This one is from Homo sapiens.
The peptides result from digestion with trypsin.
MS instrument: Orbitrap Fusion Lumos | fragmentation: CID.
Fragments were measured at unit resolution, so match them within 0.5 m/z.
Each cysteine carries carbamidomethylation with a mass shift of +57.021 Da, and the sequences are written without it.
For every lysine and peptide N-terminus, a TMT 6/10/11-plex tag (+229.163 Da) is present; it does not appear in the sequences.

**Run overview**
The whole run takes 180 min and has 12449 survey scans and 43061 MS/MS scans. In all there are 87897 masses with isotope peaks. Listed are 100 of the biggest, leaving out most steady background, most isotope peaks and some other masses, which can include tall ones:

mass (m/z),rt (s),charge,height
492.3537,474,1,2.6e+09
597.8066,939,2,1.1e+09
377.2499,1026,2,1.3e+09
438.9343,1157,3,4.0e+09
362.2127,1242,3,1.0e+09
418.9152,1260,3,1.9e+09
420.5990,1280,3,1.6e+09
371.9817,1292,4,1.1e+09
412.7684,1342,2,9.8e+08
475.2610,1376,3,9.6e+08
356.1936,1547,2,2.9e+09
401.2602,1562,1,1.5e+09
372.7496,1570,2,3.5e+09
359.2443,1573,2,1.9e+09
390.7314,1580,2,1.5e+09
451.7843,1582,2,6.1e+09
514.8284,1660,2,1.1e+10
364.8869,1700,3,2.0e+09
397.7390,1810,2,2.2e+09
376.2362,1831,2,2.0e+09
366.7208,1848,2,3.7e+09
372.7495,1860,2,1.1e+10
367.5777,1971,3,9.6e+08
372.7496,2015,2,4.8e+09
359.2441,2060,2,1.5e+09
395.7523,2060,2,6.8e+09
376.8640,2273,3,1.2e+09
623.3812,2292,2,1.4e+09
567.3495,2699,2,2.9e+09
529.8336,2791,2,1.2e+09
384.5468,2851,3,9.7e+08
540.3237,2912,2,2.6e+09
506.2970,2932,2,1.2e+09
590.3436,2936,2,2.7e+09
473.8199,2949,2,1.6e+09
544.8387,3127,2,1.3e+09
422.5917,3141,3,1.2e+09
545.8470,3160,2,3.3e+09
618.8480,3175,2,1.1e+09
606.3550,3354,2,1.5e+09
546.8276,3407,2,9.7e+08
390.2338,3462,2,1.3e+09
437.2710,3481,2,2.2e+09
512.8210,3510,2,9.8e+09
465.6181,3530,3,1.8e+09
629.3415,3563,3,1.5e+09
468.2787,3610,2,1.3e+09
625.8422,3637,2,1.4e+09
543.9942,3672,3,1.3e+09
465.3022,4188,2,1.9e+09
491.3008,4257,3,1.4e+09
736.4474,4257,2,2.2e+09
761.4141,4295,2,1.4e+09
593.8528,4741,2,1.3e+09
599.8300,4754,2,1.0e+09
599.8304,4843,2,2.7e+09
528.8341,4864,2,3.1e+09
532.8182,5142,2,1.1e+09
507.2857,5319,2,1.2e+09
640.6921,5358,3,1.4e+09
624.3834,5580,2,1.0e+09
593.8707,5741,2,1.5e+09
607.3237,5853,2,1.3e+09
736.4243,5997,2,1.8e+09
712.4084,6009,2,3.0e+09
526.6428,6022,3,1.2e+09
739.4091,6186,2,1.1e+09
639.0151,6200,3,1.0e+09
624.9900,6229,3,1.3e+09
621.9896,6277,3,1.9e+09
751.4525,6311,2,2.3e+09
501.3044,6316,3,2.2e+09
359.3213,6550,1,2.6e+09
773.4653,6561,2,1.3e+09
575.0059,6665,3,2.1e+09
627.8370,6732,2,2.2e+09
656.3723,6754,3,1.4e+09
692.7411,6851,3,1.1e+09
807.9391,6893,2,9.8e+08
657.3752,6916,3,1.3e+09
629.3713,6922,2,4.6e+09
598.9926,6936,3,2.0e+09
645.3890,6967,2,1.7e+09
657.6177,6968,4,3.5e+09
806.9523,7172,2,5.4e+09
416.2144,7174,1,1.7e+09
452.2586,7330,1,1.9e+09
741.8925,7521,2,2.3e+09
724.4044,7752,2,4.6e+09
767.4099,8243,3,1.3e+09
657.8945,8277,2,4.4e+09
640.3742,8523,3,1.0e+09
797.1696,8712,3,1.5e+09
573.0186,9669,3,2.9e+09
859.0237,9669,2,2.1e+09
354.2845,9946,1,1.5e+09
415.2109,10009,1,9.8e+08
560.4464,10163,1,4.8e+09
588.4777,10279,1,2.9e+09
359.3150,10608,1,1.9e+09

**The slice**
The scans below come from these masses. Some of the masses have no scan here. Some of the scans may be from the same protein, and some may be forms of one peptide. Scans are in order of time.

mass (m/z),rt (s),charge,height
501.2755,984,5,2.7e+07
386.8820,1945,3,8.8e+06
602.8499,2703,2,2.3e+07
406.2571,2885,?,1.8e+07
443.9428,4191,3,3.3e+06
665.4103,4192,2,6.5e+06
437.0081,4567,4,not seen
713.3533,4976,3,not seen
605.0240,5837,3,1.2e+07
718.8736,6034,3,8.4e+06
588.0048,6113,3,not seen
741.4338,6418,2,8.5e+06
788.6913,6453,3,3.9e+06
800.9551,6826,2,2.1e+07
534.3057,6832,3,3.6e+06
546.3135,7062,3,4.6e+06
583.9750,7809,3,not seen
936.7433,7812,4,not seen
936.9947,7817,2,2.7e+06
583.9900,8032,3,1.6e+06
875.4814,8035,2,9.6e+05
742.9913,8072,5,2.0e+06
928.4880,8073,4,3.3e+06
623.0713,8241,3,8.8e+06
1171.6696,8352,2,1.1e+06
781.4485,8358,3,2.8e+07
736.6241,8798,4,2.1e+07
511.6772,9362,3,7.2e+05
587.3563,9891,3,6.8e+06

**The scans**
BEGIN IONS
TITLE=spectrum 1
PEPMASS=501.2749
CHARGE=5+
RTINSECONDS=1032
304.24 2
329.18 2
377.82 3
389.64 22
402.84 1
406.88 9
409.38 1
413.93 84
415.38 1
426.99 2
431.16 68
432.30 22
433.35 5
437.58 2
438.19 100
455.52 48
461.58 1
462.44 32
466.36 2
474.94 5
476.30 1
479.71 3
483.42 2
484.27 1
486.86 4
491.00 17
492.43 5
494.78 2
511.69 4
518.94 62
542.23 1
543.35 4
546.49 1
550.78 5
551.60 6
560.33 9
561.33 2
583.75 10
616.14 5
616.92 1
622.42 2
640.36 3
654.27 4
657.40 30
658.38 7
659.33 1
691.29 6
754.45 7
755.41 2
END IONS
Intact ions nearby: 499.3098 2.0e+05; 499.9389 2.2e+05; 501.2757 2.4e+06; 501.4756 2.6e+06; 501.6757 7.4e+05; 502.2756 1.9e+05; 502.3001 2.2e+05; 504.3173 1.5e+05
What it could be: no confident match

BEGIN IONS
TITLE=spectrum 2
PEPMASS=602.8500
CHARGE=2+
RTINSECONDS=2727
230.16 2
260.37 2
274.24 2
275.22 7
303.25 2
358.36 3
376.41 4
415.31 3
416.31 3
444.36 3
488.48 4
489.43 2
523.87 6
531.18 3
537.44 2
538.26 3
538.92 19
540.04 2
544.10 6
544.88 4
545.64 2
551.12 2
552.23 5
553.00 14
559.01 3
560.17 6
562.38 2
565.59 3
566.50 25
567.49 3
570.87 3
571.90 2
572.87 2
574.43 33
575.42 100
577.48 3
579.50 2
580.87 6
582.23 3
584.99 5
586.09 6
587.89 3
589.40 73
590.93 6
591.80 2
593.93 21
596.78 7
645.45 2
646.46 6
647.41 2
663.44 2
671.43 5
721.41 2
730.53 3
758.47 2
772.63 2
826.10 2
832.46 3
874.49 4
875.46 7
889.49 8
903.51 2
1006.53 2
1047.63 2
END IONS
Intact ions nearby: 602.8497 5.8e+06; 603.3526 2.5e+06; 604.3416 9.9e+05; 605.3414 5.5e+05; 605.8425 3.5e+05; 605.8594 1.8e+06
What it could be:
1. ADNDALK | possible, 60%
2. anything else | possible, 40%
What each peak is: [(376.41, "y1"), (416.31, "b2"), (358.36, "y1-18"), (593.93, "p-18^2")]

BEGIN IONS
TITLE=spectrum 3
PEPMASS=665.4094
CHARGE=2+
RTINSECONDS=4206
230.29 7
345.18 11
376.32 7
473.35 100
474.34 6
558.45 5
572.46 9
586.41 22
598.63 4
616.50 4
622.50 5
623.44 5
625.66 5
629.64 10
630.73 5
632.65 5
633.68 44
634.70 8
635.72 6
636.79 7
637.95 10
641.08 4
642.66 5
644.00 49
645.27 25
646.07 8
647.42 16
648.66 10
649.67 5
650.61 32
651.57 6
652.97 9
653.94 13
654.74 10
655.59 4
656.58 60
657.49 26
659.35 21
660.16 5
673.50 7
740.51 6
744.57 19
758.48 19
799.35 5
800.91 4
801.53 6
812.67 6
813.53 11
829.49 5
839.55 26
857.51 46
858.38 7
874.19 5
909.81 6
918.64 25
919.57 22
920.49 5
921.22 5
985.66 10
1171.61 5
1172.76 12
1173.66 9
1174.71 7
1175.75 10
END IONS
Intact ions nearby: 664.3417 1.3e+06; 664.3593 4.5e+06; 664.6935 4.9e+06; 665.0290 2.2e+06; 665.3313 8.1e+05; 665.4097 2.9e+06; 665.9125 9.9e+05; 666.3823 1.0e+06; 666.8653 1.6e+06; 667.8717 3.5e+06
What it could be:
1. DQLATVPK | confident, 99%
What each peak is: [(376.32, "y1"), (572.46, "y3"), (673.50, "y4"), (744.57, "y5"), (985.66, "y7"), (345.18, "b1"), (586.41, "b3"), (758.48, "b5"), (740.51, "b5-18"), (839.55, "b6-18"), (558.45, "a3"), (473.35, "y2 or b2"), (857.51, "b6 or y6"), (656.58, "p-18^2")]

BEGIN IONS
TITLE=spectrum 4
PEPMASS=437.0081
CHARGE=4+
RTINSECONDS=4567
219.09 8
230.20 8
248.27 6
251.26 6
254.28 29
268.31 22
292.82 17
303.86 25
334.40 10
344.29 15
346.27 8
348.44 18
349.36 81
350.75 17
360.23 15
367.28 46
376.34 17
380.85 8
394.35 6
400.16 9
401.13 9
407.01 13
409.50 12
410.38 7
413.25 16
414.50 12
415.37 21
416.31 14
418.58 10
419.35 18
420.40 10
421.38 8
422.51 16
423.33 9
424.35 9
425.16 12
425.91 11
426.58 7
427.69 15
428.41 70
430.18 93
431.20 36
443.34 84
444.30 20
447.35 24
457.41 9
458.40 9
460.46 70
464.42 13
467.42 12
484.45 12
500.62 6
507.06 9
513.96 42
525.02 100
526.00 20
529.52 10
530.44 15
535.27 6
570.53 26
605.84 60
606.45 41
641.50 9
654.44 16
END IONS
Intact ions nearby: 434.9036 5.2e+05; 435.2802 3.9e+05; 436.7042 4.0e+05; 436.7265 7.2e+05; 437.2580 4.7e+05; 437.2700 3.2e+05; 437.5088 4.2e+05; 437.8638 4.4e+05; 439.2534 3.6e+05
What it could be:
1. HPAAIVDDLHAK | confident, 99%
What each peak is: [(376.34, "y1"), (447.35, "y2"), (349.36, "y4^2"), (513.96, "y7^2"), (570.53, "y8^2"), (605.84, "y9^2"), (460.46, "y11^3"), (367.28, "b1"), (535.27, "b3"), (268.31, "b3^2"), (606.45, "b4"), (467.42, "b7^2"), (525.02, "b8^2"), (464.42, "b2 or y6^2")]

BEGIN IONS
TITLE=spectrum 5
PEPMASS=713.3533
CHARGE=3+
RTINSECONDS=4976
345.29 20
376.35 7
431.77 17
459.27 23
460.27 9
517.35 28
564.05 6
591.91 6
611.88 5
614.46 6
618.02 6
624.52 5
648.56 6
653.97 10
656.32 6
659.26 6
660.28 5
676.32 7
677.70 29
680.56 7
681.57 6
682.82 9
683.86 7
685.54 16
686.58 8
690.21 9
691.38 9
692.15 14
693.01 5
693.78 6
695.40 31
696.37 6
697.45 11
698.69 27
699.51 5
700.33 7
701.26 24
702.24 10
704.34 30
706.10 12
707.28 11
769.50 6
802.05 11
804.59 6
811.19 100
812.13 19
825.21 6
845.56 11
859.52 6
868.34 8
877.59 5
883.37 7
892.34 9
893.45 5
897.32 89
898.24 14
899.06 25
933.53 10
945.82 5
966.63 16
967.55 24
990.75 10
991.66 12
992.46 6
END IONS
What it could be: no confident match

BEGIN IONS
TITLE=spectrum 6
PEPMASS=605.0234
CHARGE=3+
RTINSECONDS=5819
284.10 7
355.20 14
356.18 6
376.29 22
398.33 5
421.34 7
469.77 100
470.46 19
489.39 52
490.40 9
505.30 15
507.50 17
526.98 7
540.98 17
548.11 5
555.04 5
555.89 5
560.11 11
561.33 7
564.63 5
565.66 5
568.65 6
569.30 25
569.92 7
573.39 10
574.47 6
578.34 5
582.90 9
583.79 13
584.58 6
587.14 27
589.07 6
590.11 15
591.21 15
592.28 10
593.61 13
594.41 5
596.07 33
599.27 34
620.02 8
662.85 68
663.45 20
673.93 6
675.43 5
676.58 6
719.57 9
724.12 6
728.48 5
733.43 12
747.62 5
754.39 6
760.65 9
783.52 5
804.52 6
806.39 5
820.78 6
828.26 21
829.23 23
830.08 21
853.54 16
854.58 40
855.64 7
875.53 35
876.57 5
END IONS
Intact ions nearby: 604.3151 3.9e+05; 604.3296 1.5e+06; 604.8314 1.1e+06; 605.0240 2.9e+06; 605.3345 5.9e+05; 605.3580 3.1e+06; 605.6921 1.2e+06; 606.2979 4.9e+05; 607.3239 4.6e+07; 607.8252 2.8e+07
What it could be:
1. VRPLQDAAEDLK | probable, 95%
What each peak is: [(376.29, "y1"), (489.39, "y2"), (733.43, "y4"), (804.52, "y5"), (875.53, "y6"), (560.11, "y8^2"), (469.77, "b6^2"), (505.30, "b7^2"), (540.98, "b8^2"), (662.85, "b10^2"), (719.57, "b11^2"), (599.27, "p-18^3"), (490.40, "y2 iso1"), (876.57, "y6 iso1")]

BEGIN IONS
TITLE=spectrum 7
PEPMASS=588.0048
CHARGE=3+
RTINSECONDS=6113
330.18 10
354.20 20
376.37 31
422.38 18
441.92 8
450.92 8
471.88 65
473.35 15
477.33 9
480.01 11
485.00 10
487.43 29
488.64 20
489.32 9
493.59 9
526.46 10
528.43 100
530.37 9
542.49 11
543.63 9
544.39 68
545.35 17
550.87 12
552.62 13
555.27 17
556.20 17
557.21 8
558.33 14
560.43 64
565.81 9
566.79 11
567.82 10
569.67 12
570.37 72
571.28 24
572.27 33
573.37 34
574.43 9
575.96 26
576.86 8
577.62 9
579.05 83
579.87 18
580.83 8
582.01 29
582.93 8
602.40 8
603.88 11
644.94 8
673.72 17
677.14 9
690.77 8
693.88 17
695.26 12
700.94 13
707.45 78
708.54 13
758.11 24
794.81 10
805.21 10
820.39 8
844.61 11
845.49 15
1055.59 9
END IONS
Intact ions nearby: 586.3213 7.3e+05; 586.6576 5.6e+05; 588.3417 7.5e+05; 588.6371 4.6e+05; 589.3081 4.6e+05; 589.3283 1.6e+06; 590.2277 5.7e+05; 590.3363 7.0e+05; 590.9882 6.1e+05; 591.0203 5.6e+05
What it could be:
1. AGDSAVLVLPPSPGPR | probable, 90%
What each peak is: [(707.45, "y7"), (820.39, "y8"), (473.35, "b3"), (560.43, "b4"), (471.88, "b8^2"), (1055.59, "b9"), (528.43, "b9^2"), (330.18, "a2"), (708.54, "y7 iso1")]

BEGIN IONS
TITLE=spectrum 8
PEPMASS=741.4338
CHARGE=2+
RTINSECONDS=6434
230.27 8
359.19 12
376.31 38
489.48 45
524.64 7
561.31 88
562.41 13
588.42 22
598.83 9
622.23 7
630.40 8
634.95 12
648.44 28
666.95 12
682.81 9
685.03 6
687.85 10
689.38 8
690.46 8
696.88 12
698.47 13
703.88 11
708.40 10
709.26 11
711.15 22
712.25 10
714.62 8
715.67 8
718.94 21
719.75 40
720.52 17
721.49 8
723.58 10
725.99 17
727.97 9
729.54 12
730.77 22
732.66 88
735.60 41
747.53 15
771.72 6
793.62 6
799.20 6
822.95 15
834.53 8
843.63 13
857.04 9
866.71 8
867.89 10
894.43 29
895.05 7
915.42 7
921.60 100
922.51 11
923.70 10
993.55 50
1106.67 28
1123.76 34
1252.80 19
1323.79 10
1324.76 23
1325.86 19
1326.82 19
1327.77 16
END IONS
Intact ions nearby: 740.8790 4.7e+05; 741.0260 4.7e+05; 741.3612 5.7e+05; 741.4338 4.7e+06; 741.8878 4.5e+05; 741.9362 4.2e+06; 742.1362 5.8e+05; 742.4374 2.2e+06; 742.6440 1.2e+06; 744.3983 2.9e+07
What it could be:
1. ESDSVFVLK | confident, 99%
What each peak is: [(376.31, "y1"), (489.48, "y2"), (588.42, "y3"), (735.60, "y4"), (834.53, "y5"), (921.60, "y6"), (1123.76, "y8"), (359.19, "b1"), (561.31, "b3"), (648.44, "b4"), (747.53, "b5"), (894.43, "b6"), (993.55, "b7"), (1106.67, "b8"), (630.40, "b4-18"), (729.54, "b5-18"), (732.66, "p-18^2"), (562.41, "b3 iso1"), (922.51, "y6 iso1")]

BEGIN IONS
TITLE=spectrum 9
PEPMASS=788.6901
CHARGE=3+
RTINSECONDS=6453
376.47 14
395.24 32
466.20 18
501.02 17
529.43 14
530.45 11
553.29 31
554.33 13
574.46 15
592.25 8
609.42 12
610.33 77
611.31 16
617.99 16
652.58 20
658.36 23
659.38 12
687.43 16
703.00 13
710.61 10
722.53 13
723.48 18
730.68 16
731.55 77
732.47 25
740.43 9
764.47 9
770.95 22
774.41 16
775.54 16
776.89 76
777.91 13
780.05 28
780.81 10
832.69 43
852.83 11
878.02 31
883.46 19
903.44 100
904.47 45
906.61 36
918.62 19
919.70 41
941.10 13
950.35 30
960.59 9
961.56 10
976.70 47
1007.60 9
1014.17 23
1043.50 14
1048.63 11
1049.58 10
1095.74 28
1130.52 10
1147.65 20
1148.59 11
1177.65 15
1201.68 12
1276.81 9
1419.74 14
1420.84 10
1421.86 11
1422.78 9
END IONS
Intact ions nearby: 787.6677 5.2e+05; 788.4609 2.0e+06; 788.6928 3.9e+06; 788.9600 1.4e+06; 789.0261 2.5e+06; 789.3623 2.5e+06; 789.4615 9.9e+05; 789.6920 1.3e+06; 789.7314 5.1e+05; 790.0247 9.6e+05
What it could be:
1. CPSLSEPFSSCCIGSAGYR | confident, 99%
What each peak is: [(395.24, "y3"), (466.20, "y4"), (553.29, "y5"), (610.33, "y6"), (723.48, "y7"), (883.46, "y8"), (1043.50, "y9"), (1130.52, "y10"), (609.42, "y11^2"), (731.55, "y13^2"), (687.43, "b4"), (774.41, "b5"), (903.44, "b6"), (1147.65, "b8"), (617.99, "b9^2"), (878.02, "b13^2"), (906.61, "b14^2"), (1014.17, "b17^2"), (1095.74, "b18^2"), (722.53, "y13-18^2"), (652.58, "b10-18^2"), (941.10, "b15-18^2"), (976.70, "b16-18^2"), (574.46, "b3 or b8^2"), (554.33, "y5 iso1"), (611.31, "y6 iso1"), (904.47, "b6 iso1"), (1148.59, "b8 iso1")]

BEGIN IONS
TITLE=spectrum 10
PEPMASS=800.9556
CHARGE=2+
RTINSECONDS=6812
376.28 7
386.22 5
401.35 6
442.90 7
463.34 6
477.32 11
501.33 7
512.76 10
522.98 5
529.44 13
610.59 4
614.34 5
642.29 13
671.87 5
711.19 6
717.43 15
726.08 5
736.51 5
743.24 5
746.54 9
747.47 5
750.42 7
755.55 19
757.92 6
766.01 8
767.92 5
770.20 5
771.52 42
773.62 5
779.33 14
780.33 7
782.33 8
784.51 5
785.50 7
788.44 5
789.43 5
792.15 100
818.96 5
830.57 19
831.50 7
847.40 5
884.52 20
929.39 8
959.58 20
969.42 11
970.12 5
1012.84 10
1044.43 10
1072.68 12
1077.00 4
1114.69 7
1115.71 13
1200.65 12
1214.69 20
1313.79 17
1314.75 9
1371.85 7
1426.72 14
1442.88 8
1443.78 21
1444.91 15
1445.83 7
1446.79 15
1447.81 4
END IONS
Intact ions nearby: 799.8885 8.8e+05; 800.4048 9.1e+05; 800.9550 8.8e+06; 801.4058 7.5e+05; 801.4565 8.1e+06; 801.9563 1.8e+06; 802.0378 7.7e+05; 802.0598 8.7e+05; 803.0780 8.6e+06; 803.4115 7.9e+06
What it could be:
1. GNQLEICAVVLR | confident, 99%
What each peak is: [(717.43, "y6"), (830.57, "y7"), (959.58, "y8"), (1072.68, "y9"), (1200.65, "y10"), (1314.75, "y11"), (401.35, "b2"), (529.44, "b3"), (642.29, "b4"), (771.52, "b5"), (884.52, "b6"), (1044.43, "b7"), (1115.71, "b8"), (1214.69, "b9"), (1313.79, "b10"), (1426.72, "b11"), (501.33, "a3"), (614.34, "a4"), (792.15, "p-18^2"), (831.50, "y7 iso1")]

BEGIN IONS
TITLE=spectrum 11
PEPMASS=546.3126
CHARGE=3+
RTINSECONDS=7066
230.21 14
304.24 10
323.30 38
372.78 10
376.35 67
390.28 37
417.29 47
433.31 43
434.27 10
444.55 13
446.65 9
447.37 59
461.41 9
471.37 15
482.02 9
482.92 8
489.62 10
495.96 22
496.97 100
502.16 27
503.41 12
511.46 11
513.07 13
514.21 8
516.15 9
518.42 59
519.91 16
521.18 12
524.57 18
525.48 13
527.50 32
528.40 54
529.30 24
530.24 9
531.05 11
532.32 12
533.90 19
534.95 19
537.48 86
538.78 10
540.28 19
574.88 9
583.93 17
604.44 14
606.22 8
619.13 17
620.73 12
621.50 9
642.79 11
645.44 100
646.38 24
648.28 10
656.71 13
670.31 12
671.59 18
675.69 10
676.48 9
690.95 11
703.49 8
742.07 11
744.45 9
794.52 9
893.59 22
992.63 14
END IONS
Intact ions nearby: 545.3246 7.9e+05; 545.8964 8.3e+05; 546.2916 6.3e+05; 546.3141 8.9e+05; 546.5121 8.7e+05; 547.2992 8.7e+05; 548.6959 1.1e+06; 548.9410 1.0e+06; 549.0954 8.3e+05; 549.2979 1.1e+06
What it could be:
1. LQPPEVVPMELR | confident, 98%
What each peak is: [(417.29, "y3"), (645.44, "y5"), (323.30, "y5^2"), (744.45, "y6"), (372.78, "y6^2"), (583.93, "y10^2"), (471.37, "b2"), (794.52, "b5"), (893.59, "b6"), (447.37, "b6^2"), (992.63, "b7"), (496.97, "b7^2"), (675.69, "b10^2"), (646.38, "y5 iso1")]

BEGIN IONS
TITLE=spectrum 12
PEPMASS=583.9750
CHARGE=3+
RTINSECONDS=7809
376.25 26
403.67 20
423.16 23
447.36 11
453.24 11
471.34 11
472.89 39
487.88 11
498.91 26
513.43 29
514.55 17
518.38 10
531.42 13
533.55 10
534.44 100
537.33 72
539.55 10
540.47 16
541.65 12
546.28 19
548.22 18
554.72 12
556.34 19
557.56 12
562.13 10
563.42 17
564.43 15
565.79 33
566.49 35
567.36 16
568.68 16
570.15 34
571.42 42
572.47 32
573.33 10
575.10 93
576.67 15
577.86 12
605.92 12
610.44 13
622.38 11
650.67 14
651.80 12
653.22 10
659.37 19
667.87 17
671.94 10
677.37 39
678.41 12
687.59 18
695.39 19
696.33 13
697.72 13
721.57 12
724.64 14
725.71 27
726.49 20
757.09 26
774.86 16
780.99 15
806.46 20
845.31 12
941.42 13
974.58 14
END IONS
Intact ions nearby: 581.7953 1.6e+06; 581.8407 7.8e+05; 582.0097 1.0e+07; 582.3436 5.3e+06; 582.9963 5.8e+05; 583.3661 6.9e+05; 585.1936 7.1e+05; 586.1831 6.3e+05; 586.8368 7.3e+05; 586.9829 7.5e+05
What it could be:
1. NFPEQVFQDLQR | probable, 90%
What each peak is: [(531.42, "y4"), (659.37, "y5"), (806.46, "y6"), (403.67, "y6^2"), (453.24, "y7^2"), (845.31, "b5"), (472.89, "b6^2"), (546.28, "b7^2"), (610.44, "b8^2"), (667.87, "b9^2"), (724.64, "b10^2"), (537.33, "b7-18^2")]

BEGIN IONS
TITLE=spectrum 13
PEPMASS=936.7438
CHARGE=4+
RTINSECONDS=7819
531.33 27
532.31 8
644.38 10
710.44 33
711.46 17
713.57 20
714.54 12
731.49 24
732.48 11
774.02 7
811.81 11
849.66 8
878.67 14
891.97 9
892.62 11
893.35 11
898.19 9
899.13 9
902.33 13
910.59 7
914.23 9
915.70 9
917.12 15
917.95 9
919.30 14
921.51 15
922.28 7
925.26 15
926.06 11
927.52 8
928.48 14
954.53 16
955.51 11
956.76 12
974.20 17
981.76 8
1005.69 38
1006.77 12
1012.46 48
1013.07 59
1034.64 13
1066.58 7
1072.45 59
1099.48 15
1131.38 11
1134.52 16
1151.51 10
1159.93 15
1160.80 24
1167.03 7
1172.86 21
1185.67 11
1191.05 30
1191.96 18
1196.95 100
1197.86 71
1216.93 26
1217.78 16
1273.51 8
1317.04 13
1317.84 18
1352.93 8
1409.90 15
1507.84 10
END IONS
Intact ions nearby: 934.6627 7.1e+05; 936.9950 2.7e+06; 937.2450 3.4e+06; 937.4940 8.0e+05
What it could be:
1. DADLSPVNASIIKENYEKDEDFLSSTR | confident, 99%
What each peak is: [(710.44, "y6"), (954.53, "y8"), (917.12, "y13^2"), (981.76, "y14^2"), (774.02, "y15^3"), (1216.93, "y16^2"), (811.81, "y16^3"), (1273.51, "y17^2"), (1317.04, "y18^2"), (1005.69, "y22^3"), (531.33, "b3"), (644.38, "b4"), (731.49, "b5"), (927.52, "b7"), (891.97, "b13^2"), (956.76, "b14^2"), (974.20, "b20^3"), (1012.46, "b21^3"), (910.59, "b7-17"), (532.31, "b3 iso1"), (711.46, "y6 iso1"), (732.48, "b5 iso1"), (955.51, "y8 iso1")]

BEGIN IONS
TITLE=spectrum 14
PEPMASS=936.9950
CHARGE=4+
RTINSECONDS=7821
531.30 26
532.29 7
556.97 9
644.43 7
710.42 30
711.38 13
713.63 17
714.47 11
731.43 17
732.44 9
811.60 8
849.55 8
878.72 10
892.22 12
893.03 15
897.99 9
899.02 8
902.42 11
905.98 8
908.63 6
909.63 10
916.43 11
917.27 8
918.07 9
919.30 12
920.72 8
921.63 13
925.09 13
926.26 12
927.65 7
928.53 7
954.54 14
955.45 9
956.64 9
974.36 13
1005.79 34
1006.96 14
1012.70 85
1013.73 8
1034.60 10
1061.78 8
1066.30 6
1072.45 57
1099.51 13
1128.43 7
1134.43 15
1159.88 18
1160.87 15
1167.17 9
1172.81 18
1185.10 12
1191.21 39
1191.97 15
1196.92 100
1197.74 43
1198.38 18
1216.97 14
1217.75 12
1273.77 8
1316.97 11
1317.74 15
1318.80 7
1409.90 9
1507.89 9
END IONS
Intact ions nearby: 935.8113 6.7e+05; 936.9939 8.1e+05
What it could be:
1. DADLSPVNASIIKENYEKDEDFLSSTR with an M+1 precursor | probable, 95%
2. DADLSPVNASIIKEN[+0.9840]YEKDEDFLSSTR | unlikely, 5%
The 1 Da shift has two readings: isotope or deamidation.
What each peak is (first sequence): [(710.42, "y6"), (954.54, "y8"), (1216.97, "y16^2"), (849.55, "y17^3"), (1316.97, "y18^2"), (531.30, "b3"), (644.43, "b4"), (731.43, "b5"), (927.65, "b7"), (892.22, "b13^2"), (1159.88, "b17^2"), (532.29, "b3 iso1"), (711.38, "y6 iso1"), (732.44, "b5 iso1"), (955.45, "y8 iso1")]

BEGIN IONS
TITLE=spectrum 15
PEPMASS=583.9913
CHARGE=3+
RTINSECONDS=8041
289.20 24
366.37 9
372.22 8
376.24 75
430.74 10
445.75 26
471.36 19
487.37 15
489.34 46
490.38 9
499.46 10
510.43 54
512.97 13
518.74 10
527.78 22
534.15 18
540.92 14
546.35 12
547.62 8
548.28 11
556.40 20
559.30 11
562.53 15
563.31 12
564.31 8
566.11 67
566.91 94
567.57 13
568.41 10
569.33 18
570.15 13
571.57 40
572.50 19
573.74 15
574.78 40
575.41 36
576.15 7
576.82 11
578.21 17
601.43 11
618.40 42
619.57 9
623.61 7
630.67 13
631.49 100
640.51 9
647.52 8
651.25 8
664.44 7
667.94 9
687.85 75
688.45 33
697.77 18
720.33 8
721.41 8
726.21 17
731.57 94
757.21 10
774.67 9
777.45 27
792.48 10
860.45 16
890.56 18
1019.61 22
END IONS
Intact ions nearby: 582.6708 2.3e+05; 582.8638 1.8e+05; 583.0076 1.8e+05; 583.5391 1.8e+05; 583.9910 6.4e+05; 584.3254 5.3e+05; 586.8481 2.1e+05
What it could be:
1. FETGLIELELSNR | confident, 99%
What each peak is: [(289.20, "y2"), (376.24, "y3"), (489.34, "y4"), (618.40, "y5"), (366.37, "y6^2"), (860.45, "y7"), (430.74, "y7^2"), (487.37, "y8^2"), (664.44, "b4"), (777.45, "b5"), (890.56, "b6"), (445.75, "b6^2"), (1019.61, "b7"), (510.43, "b7^2"), (566.91, "b8^2"), (631.49, "b9^2"), (687.85, "b10^2 or y12^2"), (731.57, "b11^2 or y6"), (578.21, "p-18^3"), (490.38, "y4 iso1"), (619.57, "y5 iso1")]

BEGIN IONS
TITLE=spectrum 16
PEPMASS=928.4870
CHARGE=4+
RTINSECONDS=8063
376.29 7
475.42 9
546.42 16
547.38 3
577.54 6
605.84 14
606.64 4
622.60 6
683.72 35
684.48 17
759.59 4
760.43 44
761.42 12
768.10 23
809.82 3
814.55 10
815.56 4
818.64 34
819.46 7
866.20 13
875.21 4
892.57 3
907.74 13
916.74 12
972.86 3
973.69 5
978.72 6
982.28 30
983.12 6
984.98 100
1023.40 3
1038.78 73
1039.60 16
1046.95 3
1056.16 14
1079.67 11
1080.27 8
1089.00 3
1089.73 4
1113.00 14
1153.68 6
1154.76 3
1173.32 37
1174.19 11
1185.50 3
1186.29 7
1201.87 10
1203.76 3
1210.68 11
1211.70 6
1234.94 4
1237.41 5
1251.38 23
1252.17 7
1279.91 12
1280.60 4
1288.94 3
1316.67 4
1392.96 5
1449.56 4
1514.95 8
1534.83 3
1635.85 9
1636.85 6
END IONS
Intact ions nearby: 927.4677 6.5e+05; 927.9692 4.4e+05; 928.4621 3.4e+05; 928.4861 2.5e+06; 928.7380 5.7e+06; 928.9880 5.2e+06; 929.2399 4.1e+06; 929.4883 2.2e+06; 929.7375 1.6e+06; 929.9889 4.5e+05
What it could be:
1. SQAEDVRVEGSFPVTMLPGDGVGPELMHAVK | confident, 99%
What each peak is: [(376.29, "y1"), (475.42, "y2"), (546.42, "y3"), (814.55, "y5"), (1153.68, "y8"), (577.54, "y8^2"), (1210.68, "y9"), (605.84, "y9^2"), (1635.85, "y14"), (818.64, "y14^2"), (875.21, "y15^2"), (1234.94, "y22^2"), (984.98, "y26^3"), (760.43, "b5"), (622.60, "b9^2"), (1534.83, "b12"), (768.10, "b12^2"), (916.74, "b15^2"), (982.28, "b16^2"), (1038.78, "b17^2"), (1173.32, "b20^2"), (1201.87, "b21^2"), (1251.38, "b22^2"), (1279.91, "b23^2"), (1392.96, "b25^2"), (1449.56, "b26^2"), (1514.95, "b27^2"), (1056.16, "b28^3"), (1079.67, "b29^3"), (1113.00, "b30^3"), (907.74, "b15-18^2"), (683.72, "y4 or y11^2"), (866.20, "b14^2 or y15-18^2"), (547.38, "y3 iso1"), (761.42, "b5 iso1"), (815.56, "y5 iso1"), (1154.76, "y8 iso1"), (1211.70, "y9 iso1"), (1636.85, "y14 iso1")]

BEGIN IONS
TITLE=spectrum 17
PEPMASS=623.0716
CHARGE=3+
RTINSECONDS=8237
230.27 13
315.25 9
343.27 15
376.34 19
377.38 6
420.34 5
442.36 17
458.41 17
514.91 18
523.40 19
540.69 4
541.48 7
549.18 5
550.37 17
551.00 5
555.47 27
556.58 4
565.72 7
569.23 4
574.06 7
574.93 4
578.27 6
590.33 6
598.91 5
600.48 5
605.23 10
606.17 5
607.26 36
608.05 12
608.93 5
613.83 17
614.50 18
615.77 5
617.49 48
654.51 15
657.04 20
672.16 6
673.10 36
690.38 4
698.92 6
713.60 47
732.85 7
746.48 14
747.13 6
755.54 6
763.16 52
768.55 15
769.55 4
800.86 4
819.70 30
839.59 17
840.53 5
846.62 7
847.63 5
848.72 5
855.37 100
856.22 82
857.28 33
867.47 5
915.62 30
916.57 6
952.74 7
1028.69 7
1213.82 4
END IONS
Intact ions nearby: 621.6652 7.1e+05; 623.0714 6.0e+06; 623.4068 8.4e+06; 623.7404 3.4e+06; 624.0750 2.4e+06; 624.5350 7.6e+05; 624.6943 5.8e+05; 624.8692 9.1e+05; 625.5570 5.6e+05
What it could be:
1. LVLVNPSFLLPRLR with an M+1 precursor | probable, 85%
2. LVLVN[+0.9840]PSFLLPRLR | unlikely, 5%
The 1 Da shift has two readings: isotope or deamidation.
What each peak is (first sequence): [(343.27, "b1"), (442.36, "b2"), (555.47, "b3"), (768.55, "b5"), (952.74, "b7"), (846.62, "b13^2"), (523.40, "y4-18"), (315.25, "a1"), (607.26, "y10^2 or b9^2"), (654.51, "y5 or b4"), (556.58, "b3 iso1"), (769.55, "b5 iso1")]

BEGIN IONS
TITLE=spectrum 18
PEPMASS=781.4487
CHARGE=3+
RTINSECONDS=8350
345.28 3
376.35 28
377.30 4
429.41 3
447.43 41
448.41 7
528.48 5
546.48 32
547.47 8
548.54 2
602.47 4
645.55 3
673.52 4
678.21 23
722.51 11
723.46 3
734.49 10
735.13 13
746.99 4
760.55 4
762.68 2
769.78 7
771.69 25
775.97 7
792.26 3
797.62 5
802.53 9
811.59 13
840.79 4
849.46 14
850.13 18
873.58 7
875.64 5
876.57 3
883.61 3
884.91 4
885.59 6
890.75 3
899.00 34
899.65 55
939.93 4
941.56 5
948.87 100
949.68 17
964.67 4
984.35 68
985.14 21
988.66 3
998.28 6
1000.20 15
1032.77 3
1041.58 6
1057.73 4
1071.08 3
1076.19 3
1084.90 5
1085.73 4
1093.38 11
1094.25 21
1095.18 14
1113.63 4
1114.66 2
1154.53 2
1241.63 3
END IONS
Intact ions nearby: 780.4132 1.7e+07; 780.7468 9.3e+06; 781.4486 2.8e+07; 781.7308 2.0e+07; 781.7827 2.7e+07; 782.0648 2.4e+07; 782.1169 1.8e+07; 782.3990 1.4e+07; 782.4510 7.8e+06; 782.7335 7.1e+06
What it could be:
1. VQAQLNTEQLLDDVVAK | confident, 99%
What each peak is: [(376.35, "y1"), (447.43, "y2"), (546.48, "y3"), (645.55, "y4"), (760.55, "y5"), (875.64, "y6"), (988.66, "y7"), (883.61, "b6"), (1113.63, "b8"), (678.21, "b10^2"), (734.49, "b11^2"), (849.46, "b13^2"), (899.00, "b14^2"), (948.87, "b15^2"), (984.35, "b16^2"), (377.30, "y1 iso1"), (448.41, "y2 iso1"), (547.47, "y3 iso1"), (876.57, "y6 iso1"), (1114.66, "b8 iso1")]

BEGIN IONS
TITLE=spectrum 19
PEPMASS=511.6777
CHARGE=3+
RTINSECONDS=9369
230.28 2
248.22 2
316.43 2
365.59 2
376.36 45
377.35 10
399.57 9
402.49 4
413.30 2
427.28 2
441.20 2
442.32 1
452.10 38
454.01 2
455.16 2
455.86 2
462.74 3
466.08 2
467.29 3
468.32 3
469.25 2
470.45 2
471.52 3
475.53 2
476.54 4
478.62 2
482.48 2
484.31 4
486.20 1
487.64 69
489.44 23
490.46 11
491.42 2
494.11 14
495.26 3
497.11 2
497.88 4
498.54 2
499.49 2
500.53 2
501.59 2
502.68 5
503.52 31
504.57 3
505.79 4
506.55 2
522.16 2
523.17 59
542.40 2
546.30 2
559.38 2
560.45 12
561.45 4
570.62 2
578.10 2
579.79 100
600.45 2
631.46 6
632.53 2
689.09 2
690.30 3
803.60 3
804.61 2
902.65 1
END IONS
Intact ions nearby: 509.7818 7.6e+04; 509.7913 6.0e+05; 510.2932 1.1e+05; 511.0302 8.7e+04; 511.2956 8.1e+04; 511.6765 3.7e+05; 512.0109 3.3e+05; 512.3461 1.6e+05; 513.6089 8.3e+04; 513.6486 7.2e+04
What it could be:
1. ALLYLVAALK | confident, 99%
What each peak is: [(376.36, "y1"), (489.44, "y2"), (560.45, "y3"), (631.46, "y4"), (803.60, "b5"), (402.49, "b5^2"), (452.10, "b6^2"), (487.64, "b7^2"), (523.17, "b8^2"), (579.79, "b9^2"), (377.35, "y1 iso1"), (561.45, "y3 iso1"), (632.53, "y4 iso1")]

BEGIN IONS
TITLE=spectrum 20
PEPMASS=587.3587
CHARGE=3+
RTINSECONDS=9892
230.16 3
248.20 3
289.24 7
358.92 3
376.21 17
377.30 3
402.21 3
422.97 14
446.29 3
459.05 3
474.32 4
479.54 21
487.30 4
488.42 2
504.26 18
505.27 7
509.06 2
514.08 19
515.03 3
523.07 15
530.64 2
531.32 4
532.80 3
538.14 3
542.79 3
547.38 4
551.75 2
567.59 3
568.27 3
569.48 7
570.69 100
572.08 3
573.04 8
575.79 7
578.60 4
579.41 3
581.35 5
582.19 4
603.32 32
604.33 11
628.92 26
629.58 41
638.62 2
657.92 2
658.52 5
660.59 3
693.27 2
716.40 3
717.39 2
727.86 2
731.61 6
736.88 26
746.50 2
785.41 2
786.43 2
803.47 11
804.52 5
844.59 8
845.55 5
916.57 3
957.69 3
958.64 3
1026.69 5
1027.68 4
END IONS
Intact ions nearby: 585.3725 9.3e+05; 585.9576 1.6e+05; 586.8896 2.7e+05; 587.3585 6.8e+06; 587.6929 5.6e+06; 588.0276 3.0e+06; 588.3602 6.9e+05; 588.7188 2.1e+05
What it could be:
1. LIQFLISLVQSNR | confident, 99%
What each peak is: [(289.24, "y2"), (376.21, "y3"), (504.26, "y4"), (603.32, "y5"), (716.40, "y6"), (358.92, "y6^2"), (803.47, "y7"), (402.21, "y7^2"), (916.57, "y8"), (731.61, "b4"), (844.59, "b5"), (422.97, "b5^2"), (957.69, "b6"), (479.54, "b6^2"), (523.07, "b7^2"), (628.92, "b9^2"), (736.88, "b11^2"), (487.30, "y4-17"), (1026.69, "b7-18"), (514.08, "b7-18^2"), (570.69, "b8-18^2"), (377.30, "y3 iso1"), (505.27, "y4 iso1"), (604.33, "y5 iso1"), (804.52, "y7 iso1"), (845.55, "b5 iso1")]

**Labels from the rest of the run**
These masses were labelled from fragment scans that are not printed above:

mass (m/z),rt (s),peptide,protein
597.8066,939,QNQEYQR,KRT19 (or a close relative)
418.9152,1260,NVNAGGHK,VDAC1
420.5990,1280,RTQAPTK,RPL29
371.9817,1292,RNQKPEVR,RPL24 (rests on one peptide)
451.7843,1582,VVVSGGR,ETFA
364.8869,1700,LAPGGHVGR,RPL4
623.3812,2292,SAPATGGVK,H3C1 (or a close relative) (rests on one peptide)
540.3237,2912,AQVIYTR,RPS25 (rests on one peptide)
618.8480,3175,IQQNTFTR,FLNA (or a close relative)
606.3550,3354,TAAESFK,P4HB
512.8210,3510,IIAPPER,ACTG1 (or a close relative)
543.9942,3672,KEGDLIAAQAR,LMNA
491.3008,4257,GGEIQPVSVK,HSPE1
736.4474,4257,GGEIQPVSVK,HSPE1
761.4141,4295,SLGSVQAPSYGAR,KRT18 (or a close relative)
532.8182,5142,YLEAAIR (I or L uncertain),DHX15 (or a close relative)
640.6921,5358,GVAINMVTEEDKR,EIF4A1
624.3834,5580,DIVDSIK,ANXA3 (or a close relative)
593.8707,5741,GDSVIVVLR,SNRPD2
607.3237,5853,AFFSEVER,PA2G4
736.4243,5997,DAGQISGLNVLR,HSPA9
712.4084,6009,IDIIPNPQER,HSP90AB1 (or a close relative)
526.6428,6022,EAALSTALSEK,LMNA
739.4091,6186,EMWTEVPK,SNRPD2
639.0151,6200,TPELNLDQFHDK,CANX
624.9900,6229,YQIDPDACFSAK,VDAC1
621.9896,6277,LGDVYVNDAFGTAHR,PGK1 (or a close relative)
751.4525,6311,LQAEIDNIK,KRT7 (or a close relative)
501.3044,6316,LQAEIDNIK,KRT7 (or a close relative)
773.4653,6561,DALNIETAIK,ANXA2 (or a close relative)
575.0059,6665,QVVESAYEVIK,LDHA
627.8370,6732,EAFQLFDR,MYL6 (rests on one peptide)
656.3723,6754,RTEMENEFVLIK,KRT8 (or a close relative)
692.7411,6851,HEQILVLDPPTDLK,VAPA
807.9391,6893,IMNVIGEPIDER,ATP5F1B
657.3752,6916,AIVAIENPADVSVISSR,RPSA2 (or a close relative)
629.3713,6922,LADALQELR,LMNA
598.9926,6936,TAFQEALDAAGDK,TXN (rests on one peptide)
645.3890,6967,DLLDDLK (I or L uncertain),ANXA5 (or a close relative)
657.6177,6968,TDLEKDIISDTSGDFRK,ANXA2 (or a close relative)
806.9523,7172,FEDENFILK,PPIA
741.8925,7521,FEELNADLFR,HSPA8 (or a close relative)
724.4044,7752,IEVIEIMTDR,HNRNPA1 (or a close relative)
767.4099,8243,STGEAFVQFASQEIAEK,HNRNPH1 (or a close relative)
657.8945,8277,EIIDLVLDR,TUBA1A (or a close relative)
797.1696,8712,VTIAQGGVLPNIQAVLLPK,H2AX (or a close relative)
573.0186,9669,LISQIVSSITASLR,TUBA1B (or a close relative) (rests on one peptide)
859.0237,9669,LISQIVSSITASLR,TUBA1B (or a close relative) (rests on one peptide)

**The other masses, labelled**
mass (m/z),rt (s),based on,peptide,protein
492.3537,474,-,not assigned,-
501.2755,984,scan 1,not assigned,-
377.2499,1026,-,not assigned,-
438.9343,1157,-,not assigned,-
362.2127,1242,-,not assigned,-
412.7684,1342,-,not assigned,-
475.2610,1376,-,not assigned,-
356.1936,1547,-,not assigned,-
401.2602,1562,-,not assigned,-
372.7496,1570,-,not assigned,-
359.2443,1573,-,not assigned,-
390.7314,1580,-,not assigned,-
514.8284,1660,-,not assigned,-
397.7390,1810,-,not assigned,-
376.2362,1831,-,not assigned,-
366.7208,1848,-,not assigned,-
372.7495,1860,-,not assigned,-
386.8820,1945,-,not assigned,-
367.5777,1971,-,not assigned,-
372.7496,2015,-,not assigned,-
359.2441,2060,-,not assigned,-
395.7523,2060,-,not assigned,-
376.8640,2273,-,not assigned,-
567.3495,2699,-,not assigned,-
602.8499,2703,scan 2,ADNDALK (uncertain),-
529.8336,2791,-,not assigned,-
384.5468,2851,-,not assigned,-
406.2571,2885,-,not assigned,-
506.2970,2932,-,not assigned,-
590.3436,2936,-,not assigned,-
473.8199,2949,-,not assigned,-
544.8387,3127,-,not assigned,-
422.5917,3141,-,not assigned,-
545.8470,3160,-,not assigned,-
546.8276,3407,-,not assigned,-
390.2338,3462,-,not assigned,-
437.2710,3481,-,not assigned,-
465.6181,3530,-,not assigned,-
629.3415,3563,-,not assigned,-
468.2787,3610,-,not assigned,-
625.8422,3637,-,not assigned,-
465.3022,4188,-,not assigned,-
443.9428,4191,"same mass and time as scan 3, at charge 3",DQLATVPK,MACF1
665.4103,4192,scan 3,DQLATVPK,MACF1
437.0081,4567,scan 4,HPAAIVDDLHAK,BLTP1
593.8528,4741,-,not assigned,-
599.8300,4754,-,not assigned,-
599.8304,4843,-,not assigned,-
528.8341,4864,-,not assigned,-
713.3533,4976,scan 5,not assigned,-
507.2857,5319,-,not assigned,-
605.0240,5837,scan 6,VRPLQDAAEDLK,TRIM11
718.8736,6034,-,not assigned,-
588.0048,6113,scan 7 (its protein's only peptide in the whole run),AGDSAVLVLPPSPGPR,PDLIM2 (rests on one peptide)
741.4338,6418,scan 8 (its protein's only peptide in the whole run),ESDSVFVLK,IGSF3 (rests on one peptide)
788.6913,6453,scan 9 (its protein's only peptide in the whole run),CPSLSEPFSSCCIGSAGYR,NBEAL2 (rests on one peptide)
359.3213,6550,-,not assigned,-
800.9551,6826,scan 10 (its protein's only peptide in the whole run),GNQLEICAVVLR,MRPS24 (rests on one peptide)
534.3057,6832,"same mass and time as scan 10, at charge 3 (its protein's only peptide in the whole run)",GNQLEICAVVLR,MRPS24 (rests on one peptide)
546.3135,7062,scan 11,LQPPEVVPMELR,TRIM11
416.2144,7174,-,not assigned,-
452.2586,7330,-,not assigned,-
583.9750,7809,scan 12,NFPEQVFQDLQR,MACF1
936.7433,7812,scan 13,DADLSPVNASIIKENYEKDEDFLSSTR,MPDZ
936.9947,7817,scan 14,DADLSPVNASIIKENYEKDEDFLSSTR with an M+1 precursor,MPDZ
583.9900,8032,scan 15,FETGLIELELSNR,BLTP1
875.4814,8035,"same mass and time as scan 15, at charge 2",FETGLIELELSNR,BLTP1
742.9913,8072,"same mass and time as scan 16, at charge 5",SQAEDVRVEGSFPVTMLPGDGVGPELMHAVK,IDH3B
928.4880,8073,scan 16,SQAEDVRVEGSFPVTMLPGDGVGPELMHAVK,IDH3B
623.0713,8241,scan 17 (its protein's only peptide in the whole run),LVLVNPSFLLPRLR with an M+1 precursor,CAND2 (rests on one peptide)
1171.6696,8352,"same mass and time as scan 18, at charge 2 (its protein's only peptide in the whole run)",VQAQLNTEQLLDDVVAK,FYTTD1 (rests on one peptide)
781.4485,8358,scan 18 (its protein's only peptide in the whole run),VQAQLNTEQLLDDVVAK,FYTTD1 (rests on one peptide)
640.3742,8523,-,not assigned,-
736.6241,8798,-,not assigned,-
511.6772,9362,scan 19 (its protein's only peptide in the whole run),ALLYLVAALK,FANCG (rests on one peptide)
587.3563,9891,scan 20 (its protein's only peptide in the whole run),LIQFLISLVQSNR,HSF1 (rests on one peptide)
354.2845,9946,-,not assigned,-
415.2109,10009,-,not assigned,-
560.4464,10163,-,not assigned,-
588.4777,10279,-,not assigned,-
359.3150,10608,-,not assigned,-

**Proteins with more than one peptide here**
- Scans 3 and 12: 2 peptides of Microtubule-actin cross-linking factor 1, isoforms 6/7 (MACF1, O94854). These scans cover residues 405-412 and 742-753 of its 3515 residues.
- Scans 4 and 15: 2 peptides of Bridge-like lipid transfer protein family member 1 (BLTP1, Q2LD37). These scans cover residues 1652-1663 and 3178-3190 of its 5005 residues.
- Scans 6 and 11: 2 peptides of E3 ubiquitin-protein ligase TRIM11 (TRIM11, Q96F44). These scans cover residues 125-136 and 259-270 of its 468 residues.